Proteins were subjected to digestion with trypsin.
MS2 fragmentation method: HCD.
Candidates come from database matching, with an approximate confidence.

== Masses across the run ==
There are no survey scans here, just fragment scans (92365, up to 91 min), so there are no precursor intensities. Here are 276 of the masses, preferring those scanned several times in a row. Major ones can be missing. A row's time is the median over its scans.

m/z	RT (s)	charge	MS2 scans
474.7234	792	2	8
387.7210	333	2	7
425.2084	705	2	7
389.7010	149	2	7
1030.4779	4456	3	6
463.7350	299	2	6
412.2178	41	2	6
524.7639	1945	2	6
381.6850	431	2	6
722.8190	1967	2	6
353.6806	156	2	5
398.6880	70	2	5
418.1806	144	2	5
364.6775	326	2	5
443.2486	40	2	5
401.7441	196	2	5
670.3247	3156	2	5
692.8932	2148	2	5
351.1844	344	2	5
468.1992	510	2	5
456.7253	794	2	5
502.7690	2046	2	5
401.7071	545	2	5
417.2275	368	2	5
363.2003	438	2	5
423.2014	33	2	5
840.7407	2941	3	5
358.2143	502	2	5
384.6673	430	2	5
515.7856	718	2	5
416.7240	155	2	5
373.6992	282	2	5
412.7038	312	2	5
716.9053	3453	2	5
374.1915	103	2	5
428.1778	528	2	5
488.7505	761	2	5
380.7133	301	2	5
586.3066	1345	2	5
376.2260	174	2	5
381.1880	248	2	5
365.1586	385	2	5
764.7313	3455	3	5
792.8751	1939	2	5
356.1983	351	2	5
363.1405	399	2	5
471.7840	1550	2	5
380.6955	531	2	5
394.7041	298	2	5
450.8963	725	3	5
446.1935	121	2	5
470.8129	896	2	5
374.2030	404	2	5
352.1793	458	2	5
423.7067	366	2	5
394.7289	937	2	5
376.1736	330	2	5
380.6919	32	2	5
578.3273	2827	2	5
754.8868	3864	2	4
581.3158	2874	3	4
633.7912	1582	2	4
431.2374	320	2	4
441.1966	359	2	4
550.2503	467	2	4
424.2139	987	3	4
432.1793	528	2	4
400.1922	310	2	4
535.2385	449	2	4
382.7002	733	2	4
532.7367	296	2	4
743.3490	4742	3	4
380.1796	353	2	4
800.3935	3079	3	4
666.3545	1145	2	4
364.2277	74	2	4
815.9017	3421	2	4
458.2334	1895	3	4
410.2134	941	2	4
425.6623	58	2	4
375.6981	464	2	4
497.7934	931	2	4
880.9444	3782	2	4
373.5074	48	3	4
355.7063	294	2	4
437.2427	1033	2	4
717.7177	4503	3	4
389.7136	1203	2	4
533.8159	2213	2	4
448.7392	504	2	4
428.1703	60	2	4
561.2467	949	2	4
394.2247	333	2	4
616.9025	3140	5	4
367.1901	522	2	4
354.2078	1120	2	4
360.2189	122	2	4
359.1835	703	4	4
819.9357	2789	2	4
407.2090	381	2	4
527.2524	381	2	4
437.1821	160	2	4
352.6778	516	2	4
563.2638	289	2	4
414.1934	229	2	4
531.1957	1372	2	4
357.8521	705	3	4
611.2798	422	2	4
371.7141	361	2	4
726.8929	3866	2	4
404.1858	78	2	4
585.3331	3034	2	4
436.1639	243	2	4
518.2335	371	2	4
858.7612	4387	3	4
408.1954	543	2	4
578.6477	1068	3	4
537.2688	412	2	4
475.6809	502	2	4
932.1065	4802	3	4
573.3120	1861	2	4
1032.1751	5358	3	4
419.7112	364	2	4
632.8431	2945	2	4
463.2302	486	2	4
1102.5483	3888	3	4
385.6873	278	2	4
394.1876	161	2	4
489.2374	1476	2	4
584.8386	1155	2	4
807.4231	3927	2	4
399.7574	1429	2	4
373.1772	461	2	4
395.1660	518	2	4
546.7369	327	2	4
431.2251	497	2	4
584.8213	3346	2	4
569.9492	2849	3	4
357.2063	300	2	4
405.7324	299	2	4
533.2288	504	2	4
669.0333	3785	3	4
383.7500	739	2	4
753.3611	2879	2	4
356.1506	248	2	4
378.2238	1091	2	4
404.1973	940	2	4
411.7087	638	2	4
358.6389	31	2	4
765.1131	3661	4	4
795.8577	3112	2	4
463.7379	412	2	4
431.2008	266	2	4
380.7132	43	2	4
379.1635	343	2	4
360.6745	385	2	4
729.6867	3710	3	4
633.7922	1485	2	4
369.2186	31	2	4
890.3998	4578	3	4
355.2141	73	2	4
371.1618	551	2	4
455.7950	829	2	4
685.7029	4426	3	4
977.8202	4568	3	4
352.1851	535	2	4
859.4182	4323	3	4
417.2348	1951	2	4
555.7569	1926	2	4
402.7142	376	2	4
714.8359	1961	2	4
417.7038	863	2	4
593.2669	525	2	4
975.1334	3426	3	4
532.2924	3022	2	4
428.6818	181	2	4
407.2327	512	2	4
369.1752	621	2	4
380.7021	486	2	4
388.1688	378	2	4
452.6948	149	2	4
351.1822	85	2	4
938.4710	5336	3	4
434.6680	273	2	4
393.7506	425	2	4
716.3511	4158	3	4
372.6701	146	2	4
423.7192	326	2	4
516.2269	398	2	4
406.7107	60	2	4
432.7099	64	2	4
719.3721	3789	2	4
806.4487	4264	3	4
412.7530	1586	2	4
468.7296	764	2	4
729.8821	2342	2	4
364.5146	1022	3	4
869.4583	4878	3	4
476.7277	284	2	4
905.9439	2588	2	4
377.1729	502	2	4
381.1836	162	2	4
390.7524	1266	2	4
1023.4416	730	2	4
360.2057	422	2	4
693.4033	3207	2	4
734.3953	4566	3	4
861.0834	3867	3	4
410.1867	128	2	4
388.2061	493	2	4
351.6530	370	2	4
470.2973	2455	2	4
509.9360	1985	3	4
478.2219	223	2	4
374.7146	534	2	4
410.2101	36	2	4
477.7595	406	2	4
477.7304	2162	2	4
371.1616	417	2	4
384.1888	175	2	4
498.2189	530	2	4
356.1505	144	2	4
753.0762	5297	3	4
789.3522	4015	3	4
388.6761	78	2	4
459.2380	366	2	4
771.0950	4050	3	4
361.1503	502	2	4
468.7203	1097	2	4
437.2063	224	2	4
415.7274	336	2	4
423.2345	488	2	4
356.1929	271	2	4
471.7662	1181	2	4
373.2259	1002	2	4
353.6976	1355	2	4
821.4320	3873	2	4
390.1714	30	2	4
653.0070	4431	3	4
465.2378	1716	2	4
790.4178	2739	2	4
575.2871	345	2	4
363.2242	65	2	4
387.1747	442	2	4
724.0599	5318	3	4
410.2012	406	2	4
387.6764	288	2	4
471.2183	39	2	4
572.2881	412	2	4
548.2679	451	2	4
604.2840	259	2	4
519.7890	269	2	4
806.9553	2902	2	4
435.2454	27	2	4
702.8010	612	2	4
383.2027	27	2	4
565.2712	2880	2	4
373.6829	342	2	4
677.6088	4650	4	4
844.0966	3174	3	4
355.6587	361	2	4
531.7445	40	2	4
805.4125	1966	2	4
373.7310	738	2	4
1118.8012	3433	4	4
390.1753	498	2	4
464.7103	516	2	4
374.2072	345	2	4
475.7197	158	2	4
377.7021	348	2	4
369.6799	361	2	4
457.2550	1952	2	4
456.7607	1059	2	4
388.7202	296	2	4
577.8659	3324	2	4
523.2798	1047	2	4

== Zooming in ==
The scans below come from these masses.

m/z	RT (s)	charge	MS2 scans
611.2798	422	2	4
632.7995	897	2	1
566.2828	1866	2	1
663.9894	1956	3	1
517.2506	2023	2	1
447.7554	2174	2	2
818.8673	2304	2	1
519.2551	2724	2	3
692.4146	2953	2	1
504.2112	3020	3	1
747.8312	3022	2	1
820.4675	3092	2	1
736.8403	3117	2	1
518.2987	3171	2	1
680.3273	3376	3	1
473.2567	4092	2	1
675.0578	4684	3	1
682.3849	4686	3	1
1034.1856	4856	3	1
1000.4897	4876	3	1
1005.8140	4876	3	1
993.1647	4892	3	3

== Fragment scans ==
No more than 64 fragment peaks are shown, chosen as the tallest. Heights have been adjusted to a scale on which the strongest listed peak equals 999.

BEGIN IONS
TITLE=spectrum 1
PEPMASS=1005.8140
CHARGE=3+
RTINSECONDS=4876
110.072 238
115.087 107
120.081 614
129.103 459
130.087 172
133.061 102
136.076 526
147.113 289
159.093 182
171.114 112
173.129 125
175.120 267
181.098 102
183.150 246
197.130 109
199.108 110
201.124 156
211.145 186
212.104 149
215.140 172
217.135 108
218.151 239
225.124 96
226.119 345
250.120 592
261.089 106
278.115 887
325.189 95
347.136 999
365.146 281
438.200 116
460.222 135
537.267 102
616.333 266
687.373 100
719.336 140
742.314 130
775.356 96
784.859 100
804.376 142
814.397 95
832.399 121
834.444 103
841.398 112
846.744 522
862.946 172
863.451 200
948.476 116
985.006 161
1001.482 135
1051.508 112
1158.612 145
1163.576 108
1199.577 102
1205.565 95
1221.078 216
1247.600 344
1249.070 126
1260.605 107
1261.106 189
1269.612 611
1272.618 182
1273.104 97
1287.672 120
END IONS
Sequence: no peptide assigned

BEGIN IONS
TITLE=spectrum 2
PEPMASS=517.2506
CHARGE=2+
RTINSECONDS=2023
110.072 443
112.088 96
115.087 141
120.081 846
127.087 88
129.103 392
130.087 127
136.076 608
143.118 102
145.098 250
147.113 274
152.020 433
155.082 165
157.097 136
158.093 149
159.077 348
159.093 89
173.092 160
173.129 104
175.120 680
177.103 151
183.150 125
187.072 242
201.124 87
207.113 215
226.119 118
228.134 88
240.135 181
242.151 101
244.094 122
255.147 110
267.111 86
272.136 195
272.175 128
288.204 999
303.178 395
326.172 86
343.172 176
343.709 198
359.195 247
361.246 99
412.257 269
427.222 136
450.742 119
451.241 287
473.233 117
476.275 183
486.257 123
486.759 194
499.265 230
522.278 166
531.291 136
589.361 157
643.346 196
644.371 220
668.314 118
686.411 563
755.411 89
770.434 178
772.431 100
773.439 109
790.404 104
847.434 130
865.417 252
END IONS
Sequence: DAGFGINPDK
Match probability: 99%
Annotated peaks: F immonium 120.081, y1-18 129.103, y1-17 130.087, y1 147.113, a2 159.077, b2 187.072, b3 244.094, y3 359.195, y4 473.233, y6 643.346, y7 790.404, y8 847.434

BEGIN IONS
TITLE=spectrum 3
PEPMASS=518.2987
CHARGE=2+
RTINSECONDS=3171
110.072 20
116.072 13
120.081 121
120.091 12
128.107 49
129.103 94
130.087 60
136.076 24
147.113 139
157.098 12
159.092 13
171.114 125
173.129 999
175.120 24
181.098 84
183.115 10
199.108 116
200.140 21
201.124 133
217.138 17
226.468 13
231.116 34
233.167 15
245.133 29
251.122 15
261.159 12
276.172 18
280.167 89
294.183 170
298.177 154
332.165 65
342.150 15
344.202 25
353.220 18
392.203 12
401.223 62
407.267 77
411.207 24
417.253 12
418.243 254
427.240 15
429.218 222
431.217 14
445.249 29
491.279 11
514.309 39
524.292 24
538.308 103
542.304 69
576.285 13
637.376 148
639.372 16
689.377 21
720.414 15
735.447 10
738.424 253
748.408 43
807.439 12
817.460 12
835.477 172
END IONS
Sequence: no reliable match

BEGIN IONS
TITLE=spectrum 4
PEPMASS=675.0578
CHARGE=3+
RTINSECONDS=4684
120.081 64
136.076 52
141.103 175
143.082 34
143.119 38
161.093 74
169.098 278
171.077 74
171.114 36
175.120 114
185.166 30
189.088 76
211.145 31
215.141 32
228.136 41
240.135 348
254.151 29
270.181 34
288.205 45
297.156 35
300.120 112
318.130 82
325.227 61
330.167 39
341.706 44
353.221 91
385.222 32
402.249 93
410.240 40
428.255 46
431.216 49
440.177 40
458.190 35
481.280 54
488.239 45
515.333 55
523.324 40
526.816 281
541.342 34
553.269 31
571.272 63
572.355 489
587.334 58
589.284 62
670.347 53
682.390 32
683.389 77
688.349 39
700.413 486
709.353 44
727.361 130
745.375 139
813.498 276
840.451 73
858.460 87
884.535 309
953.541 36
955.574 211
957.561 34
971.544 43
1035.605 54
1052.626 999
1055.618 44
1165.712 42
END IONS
Sequence: TSELSAVGLLPAALQGINIR
Match probability: 99%
Annotated peaks: int PA-28 141.103, int AA 143.082, int AV-28 143.119, a2 161.093, int PA 169.098, b2-18 171.077, int AV 171.114, y1 175.120, b2 189.088, int LP 211.145, int IN 228.136, int PAA 240.135, int VGL 270.181, y2 288.205, b3-18 300.120, b3 318.130, int SEL 330.167, int LPAA 353.221, y3-17 385.222, y3 402.249, b4 431.216, int PAALQ 481.280, y4 515.333, y10^2 526.816, b6-18 571.272, y5 572.355, b6 589.284, b7-18 670.347, y6-17 683.389, b7 688.349, y6 700.413, b8-18 727.361, b8 745.375, y7 813.498, b9-18 840.451, b9 858.460, y8 884.535, b10-18 953.541, y9 955.574, b10 971.544, y10-17 1035.605, y10 1052.626, y11 1165.712

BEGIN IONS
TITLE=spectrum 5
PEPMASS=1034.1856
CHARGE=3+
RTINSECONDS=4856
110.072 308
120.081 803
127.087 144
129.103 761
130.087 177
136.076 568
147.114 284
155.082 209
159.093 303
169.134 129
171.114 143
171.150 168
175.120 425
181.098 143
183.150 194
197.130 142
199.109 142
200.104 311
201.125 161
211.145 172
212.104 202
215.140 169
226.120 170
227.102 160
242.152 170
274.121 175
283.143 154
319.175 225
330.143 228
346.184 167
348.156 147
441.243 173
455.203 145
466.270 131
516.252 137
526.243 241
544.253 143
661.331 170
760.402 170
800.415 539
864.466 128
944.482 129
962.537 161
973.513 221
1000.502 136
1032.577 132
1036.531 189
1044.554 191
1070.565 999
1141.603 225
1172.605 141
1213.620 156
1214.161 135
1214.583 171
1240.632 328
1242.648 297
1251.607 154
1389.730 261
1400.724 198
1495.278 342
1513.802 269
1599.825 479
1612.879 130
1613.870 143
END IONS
Sequence: AAGASWIQFDEPTLVLDLEAHQLEAFTK
Match probability: 90%
Annotated peaks: H immonium 110.072, F immonium 120.081, y1-18 129.103, y1-17 130.087, y1 147.114, W immonium 159.093, b3 200.104, y6-17^2 346.184, int EAF 348.156, y4 466.270, b6-18 526.243, b6 544.253, y8 973.513, y9 1044.554, y21-18^2 1213.620, y14 1613.870

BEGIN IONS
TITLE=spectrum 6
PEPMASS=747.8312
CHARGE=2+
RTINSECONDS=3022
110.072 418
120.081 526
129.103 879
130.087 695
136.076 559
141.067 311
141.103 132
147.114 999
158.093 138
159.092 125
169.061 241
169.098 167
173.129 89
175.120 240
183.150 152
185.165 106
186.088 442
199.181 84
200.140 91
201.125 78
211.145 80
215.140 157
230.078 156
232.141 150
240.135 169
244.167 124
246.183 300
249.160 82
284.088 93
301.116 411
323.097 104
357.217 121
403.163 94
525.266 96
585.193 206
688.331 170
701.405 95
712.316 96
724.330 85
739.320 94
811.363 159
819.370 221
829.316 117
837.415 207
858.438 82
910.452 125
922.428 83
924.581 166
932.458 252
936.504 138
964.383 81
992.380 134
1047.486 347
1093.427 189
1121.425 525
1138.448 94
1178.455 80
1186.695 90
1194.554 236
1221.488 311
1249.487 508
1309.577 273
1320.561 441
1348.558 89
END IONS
Sequence: ANDFDLMYEQVK and a sodium ion in place of a proton (+21.982 Da), position not fixed by the fragments
Match probability: 90%
Annotated peaks: F immonium 120.081, y1-18 129.103, y1-17 130.087, Y immonium 136.076, y1 147.114, a2 158.093, b2-17 169.061, b2 186.088, int ND 230.078, y2 246.183, b3-17 284.088, b3 301.116, y3-17 357.217, b5 585.193, y11^2 712.316, precursor-17^2 739.320, b7 829.316, a8 964.383, b8 992.380, y8 1047.486, a9 1093.427, b9 1121.425, y9 1194.554, a10 1221.488, b10 1249.487, y10 1309.577, a11 1320.561, b11 1348.558

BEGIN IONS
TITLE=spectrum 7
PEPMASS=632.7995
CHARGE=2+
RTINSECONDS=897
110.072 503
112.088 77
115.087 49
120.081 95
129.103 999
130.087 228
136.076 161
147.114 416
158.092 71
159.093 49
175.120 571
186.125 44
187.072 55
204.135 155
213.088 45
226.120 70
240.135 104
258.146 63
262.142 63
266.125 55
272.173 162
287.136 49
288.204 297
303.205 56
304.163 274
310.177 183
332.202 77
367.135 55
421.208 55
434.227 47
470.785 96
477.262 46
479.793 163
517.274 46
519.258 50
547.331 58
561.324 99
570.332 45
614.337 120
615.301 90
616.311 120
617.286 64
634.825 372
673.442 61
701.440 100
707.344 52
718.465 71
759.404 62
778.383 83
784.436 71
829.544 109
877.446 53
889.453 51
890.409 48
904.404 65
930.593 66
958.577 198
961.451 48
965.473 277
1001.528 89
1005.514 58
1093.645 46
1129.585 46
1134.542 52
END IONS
Sequence: GFREEAAEAER
Match probability: 90%
Annotated peaks: R-17 immonium 112.088, F immonium 120.081, y1-17 158.092, y1 175.120, y2-17 287.136, y2 304.163, b8 890.409, y8 904.404, b9 961.451

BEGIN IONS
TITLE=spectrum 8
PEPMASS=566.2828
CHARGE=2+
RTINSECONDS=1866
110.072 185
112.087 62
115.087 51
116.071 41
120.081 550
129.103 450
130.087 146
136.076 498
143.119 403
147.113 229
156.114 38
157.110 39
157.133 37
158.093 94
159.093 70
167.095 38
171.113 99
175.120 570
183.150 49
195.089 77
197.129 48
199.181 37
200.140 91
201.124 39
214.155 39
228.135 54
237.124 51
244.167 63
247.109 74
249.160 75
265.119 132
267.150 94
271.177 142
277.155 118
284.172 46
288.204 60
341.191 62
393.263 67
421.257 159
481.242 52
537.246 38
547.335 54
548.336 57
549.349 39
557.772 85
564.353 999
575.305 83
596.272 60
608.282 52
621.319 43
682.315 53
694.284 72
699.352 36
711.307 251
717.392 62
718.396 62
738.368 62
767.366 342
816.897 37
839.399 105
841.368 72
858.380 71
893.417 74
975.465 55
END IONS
Sequence: RFEYDFVR
Match probability: 99%
Annotated peaks: R-17 immonium 112.087, F immonium 120.081, Y immonium 136.076, y1-18 157.110, y1-17 158.093, y1 175.120, y3 421.257, precursor-17^2 557.772, b4 596.272, y5-17 682.315, b5-17 694.284, y5 699.352, b5 711.307, b6-17 841.368, b6 858.380, y7 975.465

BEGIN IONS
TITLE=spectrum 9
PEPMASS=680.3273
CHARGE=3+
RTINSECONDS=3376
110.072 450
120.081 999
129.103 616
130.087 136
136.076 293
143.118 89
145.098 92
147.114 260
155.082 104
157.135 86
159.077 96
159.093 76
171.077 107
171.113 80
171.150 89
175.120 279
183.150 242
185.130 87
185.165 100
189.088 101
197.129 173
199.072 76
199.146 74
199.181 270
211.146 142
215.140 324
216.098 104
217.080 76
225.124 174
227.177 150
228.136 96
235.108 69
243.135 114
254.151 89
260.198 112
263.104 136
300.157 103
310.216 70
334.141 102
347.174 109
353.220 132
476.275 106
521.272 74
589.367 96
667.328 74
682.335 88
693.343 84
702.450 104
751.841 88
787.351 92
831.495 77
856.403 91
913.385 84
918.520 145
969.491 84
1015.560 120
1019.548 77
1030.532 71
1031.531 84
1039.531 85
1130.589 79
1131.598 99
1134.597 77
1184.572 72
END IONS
Sequence: ASSSEESGAVDTSELLTDLK
Match probability: 90%
Annotated peaks: y1-18 129.103, y1-17 130.087, y1 147.114, b2 159.077, y2 260.198, y4 476.275, y5 589.367, y6 702.450, y7 831.495, y8 918.520, y10 1134.597

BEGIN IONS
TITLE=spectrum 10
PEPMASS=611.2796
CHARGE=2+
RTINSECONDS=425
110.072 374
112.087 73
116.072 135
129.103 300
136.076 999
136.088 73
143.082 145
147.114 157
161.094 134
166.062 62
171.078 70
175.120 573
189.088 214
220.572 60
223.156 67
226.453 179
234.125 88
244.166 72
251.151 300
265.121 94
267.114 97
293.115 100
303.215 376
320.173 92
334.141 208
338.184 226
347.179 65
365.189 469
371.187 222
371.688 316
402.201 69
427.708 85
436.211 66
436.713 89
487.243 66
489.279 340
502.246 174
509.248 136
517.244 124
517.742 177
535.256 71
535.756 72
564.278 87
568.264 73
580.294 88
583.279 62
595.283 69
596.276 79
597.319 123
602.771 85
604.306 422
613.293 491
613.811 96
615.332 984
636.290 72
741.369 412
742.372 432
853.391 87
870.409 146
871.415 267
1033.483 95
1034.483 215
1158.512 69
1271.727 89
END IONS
Sequence: STYEHN[+0.9840]GEKR
Match probability: 99%
Annotated peaks: H immonium 110.072, R-17 immonium 112.087, Y immonium 136.076, a2 161.094, b2-18 171.078, y1 175.120, b2 189.088, y2 303.215, b3-18 334.141, y6^2 371.187, y4 489.279, y8^2 517.244, precursor-17^2 602.771, y5 604.306, y6 741.369, y7-17 853.391, y7 870.409, y8 1033.483

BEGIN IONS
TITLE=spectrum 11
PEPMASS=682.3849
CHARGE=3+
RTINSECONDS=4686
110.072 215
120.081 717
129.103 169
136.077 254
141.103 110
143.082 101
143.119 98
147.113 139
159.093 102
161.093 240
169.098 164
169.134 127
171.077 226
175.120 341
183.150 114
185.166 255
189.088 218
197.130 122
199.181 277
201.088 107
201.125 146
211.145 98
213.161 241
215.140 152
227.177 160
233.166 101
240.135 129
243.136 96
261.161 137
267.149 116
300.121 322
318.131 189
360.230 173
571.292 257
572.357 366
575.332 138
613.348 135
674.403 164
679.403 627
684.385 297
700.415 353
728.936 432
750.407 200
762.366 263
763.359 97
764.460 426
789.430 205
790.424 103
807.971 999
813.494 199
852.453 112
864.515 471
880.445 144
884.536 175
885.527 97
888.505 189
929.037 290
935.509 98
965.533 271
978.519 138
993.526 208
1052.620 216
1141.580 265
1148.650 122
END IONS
Sequence: unassigned

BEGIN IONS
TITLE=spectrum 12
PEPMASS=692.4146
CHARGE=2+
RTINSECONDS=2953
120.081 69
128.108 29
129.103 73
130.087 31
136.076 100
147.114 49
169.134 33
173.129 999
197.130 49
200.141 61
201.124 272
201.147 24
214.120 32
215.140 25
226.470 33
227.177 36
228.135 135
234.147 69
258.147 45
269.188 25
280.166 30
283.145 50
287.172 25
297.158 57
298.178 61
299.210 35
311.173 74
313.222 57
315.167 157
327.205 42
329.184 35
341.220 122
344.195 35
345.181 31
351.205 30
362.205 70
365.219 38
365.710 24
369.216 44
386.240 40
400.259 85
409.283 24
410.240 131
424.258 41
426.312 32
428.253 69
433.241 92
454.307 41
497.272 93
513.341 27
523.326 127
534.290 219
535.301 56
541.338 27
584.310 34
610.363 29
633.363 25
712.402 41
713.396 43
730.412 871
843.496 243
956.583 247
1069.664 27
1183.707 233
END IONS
Sequence: TVGGILLPVTAQSK
Match probability: 99%
Annotated peaks: y1-18 129.103, y1-17 130.087, y1 147.114, int PV-28 169.134, a2 173.129, int PV 197.130, b2 201.124, int VGG 214.120, int IL 227.177, int GGI 228.135, y2 234.147, b3 258.147, int PVT-18 280.166, a4 287.172, b4-18 297.158, int PVT 298.178, b4 315.167, int VGGI 327.205, int GGIL 341.220, y3-18 344.195, y3-17 345.181, y3 362.205, y7^2 365.710, int PVTA 369.216, a5 400.259, b5-18 410.240, b5 428.253, y4 433.241, int PVTAQ 497.272, a6 513.341, b6-18 523.326, y5 534.290, b6 541.338, int PVTAQS 584.310, y6 633.363, y7-18 712.402, y7 730.412, y8 843.496, y9 956.583, y10 1069.664, y12 1183.707

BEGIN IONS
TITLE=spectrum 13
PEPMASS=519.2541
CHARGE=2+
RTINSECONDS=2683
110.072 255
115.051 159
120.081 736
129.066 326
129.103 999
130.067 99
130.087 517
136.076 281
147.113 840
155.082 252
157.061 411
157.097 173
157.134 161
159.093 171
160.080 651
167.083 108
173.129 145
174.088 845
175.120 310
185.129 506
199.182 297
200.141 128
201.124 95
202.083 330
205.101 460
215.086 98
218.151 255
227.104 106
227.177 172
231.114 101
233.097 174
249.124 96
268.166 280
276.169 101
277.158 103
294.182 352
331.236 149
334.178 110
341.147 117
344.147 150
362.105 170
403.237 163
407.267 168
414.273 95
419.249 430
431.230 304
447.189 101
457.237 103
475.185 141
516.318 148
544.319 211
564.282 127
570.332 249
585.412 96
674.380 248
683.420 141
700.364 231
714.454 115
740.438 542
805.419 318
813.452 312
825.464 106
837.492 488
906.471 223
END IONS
Sequence: MTMDDLIAK
Match probability: 99%
Annotated peaks: y1-18 129.103, y1-17 130.087, y1 147.113, y2-18 200.141, y2-17 201.124, a2 205.101, b2-18 215.086, y2 218.151, b2 233.097, y3 331.236, int DDL 344.147, int MDD 362.105, y6 674.380, y7 805.419, y8 906.471

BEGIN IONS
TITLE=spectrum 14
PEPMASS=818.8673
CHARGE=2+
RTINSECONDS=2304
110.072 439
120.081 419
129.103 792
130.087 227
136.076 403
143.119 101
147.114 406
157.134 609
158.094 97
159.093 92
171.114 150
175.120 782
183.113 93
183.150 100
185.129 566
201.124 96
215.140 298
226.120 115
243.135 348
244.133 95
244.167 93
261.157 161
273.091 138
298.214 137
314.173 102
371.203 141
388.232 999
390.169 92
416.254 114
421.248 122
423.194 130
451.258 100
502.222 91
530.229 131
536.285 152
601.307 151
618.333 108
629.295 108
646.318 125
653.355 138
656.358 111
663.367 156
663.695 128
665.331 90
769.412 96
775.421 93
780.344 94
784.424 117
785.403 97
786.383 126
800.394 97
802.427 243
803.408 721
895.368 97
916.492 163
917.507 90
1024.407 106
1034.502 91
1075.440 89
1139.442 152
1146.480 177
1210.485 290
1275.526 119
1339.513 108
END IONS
Sequence: AILEADEDDELM[+15.9949]EK
Match probability: 99%
Annotated peaks: y1-18 129.103, y1-17 130.087, y1 147.114, a2 157.134, b2 185.129, b3 298.214, int LEA 314.173, int ELM[+15.9949] 390.169, y3 423.194, y4 536.285, y6 780.344, y7 895.368, y8 1024.407, y9-64 1075.440, y9 1139.442, y10-64 1146.480, y10 1210.485, y11-64 1275.526, y11 1339.513

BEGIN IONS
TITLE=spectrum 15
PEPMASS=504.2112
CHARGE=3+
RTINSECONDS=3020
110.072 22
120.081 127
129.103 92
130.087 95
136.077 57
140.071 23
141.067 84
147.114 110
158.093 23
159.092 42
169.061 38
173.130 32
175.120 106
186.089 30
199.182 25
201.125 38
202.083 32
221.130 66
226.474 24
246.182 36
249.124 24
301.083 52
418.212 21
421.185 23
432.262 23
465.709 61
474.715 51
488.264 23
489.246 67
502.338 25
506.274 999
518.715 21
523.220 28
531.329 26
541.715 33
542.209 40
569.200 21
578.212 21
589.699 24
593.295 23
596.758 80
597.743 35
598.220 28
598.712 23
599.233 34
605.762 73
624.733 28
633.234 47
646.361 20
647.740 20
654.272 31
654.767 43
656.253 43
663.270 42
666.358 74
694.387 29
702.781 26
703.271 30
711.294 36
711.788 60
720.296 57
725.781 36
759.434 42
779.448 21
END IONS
Relative to scan 6, this peptide measures about 15.96 Da heavier. Recurring here: that scan's b2, y1 and y2. Moved by the same mass, divided by the ion's charge: that scan's y11^2 to 720.296.
Sequence: ANDFDLMYEQVK and a calcium ion in place of two protons (+37.947 Da), position not fixed by the fragments
Match probability: 90%
Annotated peaks: F immonium 120.081, y1-18 129.103, y1-17 130.087, Y immonium 136.077, y1 147.114, a2 158.093, b2-17 169.061, b2 186.089, y2 246.182, y8-18^2 523.220, y9-18^2 596.758, y9^2 605.762, y10-18^2 654.272, y10-17^2 654.767, y10^2 663.270, y11-18^2 711.294, y11-17^2 711.788, y11^2 720.296

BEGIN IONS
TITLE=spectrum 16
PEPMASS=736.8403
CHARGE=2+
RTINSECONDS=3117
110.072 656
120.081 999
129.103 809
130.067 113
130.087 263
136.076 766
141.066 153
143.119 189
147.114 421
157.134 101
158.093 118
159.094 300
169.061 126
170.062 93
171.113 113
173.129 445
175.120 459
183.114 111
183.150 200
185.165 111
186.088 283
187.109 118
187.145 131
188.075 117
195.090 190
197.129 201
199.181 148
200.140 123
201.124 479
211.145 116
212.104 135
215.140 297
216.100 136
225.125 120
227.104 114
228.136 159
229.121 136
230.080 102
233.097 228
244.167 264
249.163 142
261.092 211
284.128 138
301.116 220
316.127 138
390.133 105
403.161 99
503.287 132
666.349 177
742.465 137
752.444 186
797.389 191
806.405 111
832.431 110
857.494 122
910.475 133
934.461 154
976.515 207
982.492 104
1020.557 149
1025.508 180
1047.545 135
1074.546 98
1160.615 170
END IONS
Relative to scan 6, this peptide measures about 21.98 Da lighter. Shared peaks include scan 6's b2, b3 and y1. Shifted by that mass: that scan's y8 to 1025.508.
Sequence: ANDFDLMYEQVK
Match probability: 99%
Annotated peaks: F immonium 120.081, y1-18 129.103, y1-17 130.087, Y immonium 136.076, y1 147.114, a2 158.093, b2-17 169.061, b2 186.088, b3 301.116, y4 503.287, y5 666.349, y6 797.389, y7 910.475, y8 1025.508

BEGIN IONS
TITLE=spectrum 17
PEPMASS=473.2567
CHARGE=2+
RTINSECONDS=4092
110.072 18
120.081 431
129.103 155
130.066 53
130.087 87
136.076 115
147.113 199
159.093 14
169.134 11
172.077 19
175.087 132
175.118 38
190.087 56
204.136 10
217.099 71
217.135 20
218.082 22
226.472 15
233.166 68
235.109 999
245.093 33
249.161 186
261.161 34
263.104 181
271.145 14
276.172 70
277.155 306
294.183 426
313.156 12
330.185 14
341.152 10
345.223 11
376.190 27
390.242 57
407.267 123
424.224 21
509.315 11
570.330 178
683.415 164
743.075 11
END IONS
Sequence: DFLYIFK
Match probability: 99%
Annotated peaks: F immonium 120.081, y1-18 129.103, y1-17 130.087, Y immonium 136.076, y1 147.113, int FL-28 233.166, a2 235.109, b2-18 245.093, int FL 261.161, b2 263.104, y2-18 276.172, y2-17 277.155, y2 294.183, b3 376.190, y3-17 390.242, y3 407.267, int FLY 424.224, y4 570.330, y5 683.415

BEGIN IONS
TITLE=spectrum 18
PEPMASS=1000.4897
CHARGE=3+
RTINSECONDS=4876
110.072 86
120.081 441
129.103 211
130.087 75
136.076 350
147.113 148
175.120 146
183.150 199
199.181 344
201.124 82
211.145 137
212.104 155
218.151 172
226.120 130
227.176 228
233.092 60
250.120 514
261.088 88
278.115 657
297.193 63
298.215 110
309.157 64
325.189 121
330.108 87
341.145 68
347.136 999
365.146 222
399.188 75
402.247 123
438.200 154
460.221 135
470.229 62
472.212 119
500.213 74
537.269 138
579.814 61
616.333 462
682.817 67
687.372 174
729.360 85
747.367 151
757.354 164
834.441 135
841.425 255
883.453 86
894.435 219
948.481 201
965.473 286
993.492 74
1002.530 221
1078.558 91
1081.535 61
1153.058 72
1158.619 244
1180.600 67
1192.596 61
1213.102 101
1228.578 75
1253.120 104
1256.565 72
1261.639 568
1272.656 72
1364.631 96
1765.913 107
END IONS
Sequence: no reliable match

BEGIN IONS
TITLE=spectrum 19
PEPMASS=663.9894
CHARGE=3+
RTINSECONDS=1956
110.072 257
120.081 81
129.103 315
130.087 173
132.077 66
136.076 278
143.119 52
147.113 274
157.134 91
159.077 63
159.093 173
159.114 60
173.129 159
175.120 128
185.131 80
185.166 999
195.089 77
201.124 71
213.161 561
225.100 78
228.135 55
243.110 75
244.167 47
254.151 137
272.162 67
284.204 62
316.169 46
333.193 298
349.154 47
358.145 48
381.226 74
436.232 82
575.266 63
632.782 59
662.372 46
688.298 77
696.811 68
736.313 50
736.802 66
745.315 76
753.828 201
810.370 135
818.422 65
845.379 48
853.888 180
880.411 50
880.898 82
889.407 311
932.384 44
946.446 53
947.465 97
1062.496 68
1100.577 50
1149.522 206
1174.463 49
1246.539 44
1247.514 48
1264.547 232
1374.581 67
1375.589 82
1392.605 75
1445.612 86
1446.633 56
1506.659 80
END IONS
Sequence: VLASLNQDSDEERAEWK
Match probability: 99%
Annotated peaks: y1-18 129.103, y1-17 130.087, y1 147.113, int LA-28 157.134, int AS 159.077, W immonium 159.093, int SL-28 173.129, int LA 185.131, a2 185.166, int SL 201.124, b2 213.161, int LN 228.135, int NQ 243.110, int LAS-18 254.151, int LAS 272.162, y2-17 316.169, y2 333.193, y9^2 575.266, y10^2 632.782, y11-17^2 688.298, y11^2 696.811, y12-17^2 745.315, y12^2 753.828, y13^2 810.370, y6 818.422, y14-17^2 845.379, y14^2 853.888, y15-18^2 880.411, y15-17^2 880.898, y15^2 889.407, y7 947.465, y8 1062.496, y9 1149.522, y10-18 1246.539, y10-17 1247.514, y10 1264.547, y11-18 1374.581, y11-17 1375.589, y11 1392.605, y12 1506.659

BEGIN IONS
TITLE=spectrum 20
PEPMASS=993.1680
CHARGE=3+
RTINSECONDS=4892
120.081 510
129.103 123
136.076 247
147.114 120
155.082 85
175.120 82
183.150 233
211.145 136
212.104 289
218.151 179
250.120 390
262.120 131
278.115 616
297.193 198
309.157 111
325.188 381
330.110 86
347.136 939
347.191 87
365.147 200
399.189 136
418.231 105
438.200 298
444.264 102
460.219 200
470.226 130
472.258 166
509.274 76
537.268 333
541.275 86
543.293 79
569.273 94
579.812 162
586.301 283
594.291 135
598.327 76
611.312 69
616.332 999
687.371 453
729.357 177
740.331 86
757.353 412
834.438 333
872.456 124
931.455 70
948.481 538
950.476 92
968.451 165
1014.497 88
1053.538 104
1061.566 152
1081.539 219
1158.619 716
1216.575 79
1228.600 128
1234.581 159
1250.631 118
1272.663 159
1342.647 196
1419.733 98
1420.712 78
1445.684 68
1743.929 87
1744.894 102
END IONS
Sequence: NYSLPPNEVGYPGGIFNPLNFAPTAEAK
Match probability: 90%
Annotated peaks: F immonium 120.081, y1-18 129.103, Y immonium 136.076, y1 147.114, int PG 155.082, int LP-28 183.150, int LP 211.145, int PN 212.104, y2 218.151, a2 250.120, int FN 262.120, b2 278.115, int PPN 309.157, int NPL 325.188, b3-18 347.136, y3 347.191, b3 365.147, int PTAE 399.189, y4 418.231, int PPNE 438.200, b4-18 460.219, int PTAEA 470.226, int IFNP 472.258, int PPNEV 537.268, int PLNFA 543.293, y11^2 579.812, int PGGIFN 586.301, int PPNEVG 594.291, y6-18 598.327, y6 616.332, y7 687.371, y8 834.438, y17^2 872.456, y9-17 931.455, y9 948.481, b9 1014.497, y10 1061.566, y11 1158.619, b11-18 1216.575, b11 1234.581, y24^2 1250.631, y12 1272.663, y13 1419.733, b14 1445.684

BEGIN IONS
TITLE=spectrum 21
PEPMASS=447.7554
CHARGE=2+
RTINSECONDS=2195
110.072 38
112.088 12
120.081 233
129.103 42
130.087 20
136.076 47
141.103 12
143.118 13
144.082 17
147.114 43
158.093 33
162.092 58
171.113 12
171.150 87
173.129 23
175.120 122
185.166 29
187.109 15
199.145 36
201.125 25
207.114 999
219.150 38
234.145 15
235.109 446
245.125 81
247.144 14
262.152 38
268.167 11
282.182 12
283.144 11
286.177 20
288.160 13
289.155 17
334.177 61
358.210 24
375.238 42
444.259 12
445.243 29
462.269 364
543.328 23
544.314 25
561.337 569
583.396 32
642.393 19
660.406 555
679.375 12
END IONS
Sequence: SFVVSLSR
Match probability: 99%
Annotated peaks: R-17 immonium 112.088, F immonium 120.081, y1-17 158.093, int VV-28 171.150, int SL-28 173.129, y1 175.120, int VS 187.109, int VV 199.145, int SL 201.125, a2 207.114, int FV-28 219.150, b2 235.109, y2-17 245.125, int FV 247.144, y2 262.152, int VVS-18 268.167, int VVS 286.177, b3 334.177, y3-17 358.210, y3 375.238, y4-18 444.259, y4-17 445.243, y4 462.269, y5-18 543.328, y5-17 544.314, y5 561.337, y6-18 642.393, y6 660.406

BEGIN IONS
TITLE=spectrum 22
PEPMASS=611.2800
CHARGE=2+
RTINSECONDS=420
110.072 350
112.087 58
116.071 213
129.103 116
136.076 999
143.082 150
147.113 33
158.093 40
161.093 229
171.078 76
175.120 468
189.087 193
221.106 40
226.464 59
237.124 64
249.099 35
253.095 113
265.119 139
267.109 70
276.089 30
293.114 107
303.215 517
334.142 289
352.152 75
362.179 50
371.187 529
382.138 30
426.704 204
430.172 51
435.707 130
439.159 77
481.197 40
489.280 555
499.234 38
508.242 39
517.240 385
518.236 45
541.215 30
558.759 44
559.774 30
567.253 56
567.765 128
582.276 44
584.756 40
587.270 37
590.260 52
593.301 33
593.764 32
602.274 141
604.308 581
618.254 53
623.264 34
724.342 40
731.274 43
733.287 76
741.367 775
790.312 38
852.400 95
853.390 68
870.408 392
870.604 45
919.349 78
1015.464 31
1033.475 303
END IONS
Same precursor as scan 10 and at about the same time. Recurring here: that scan's y2, y4, y5, y6, y6^2, y7, y8 and y8^2.
Sequence: STYEHN[+0.9840]GEKR
Match probability: 99%
Annotated peaks: H immonium 110.072, R-17 immonium 112.087, Y immonium 136.076, y1-17 158.093, a2 161.093, b2-18 171.078, y1 175.120, b2 189.087, int TY-28 237.124, int EH-18 249.099, int HN[+0.9840] 253.095, int TY 265.119, int EH 267.109, int YE 293.114, y2 303.215, b3-18 334.142, b3 352.152, y6-18^2 362.179, y6^2 371.187, int EHN[+0.9840] 382.138, y7-18^2 426.704, int YEH 430.172, y7^2 435.707, int EHN[+0.9840]G 439.159, b4 481.197, y4 489.280, y8^2 517.240, y9-18^2 558.759, y9^2 567.765, a5 590.260, precursor-18^2 602.274, y5 604.308, b5 618.254, y6-17 724.342, b6 733.287, y6 741.367, y7-18 852.400, y7-17 853.390, y7 870.408, b8 919.349, y8-18 1015.464, y8 1033.475

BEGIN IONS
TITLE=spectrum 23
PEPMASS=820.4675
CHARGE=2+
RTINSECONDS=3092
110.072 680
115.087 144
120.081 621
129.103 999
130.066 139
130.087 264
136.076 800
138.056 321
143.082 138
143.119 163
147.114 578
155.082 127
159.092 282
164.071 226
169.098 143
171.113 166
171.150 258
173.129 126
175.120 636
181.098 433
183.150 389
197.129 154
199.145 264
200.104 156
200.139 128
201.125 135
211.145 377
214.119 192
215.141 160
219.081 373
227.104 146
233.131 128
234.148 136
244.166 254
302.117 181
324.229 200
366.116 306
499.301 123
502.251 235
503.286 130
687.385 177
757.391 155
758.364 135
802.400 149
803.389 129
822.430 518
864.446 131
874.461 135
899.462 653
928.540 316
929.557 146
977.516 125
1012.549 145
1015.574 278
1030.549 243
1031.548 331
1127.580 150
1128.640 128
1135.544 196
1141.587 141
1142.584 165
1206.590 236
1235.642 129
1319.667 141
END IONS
Sequence: VVAQNLSPELTLVEK
Match probability: 85%
Lower-ranked matches: VVAQNISPELTLVEK 5%
Mass alone cannot separate the I and L versions.
Annotated peaks (first sequence): y1-18 129.103, y1-17 130.087, y1 147.114, a2 171.150, b2 199.145, y8 928.540, y9 1015.574

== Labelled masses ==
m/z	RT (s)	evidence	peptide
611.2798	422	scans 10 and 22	STYEHN[+0.9840]GEKR
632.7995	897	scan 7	GFREEAAEAER
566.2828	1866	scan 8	RFEYDFVR
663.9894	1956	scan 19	VLASLNQDSDEERAEWK
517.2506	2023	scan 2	DAGFGINPDK
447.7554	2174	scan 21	SFVVSLSR
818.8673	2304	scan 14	AILEADEDDELM[+15.9949]EK
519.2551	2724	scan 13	MTMDDLIAK
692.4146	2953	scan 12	TVGGILLPVTAQSK
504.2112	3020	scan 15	ANDFDLMYEQVK with a calcium ion in place of two protons (+37.947 Da); the site is not settled
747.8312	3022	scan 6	ANDFDLMYEQVK with a sodium ion in place of a proton (+21.982 Da); the site is not settled
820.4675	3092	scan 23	VVAQNLSPELTLVEK
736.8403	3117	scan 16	ANDFDLMYEQVK
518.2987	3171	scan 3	unassigned
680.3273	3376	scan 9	ASSSEESGAVDTSELLTDLK
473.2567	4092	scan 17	DFLYIFK
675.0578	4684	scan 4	TSELSAVGLLPAALQGINIR
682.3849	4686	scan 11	unassigned
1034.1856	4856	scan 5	AAGASWIQFDEPTLVLDLEAHQLEAFTK
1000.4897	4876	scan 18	unassigned
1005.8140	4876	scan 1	unassigned
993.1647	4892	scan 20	NYSLPPNEVGYPGGIFNPLNFAPTAEAK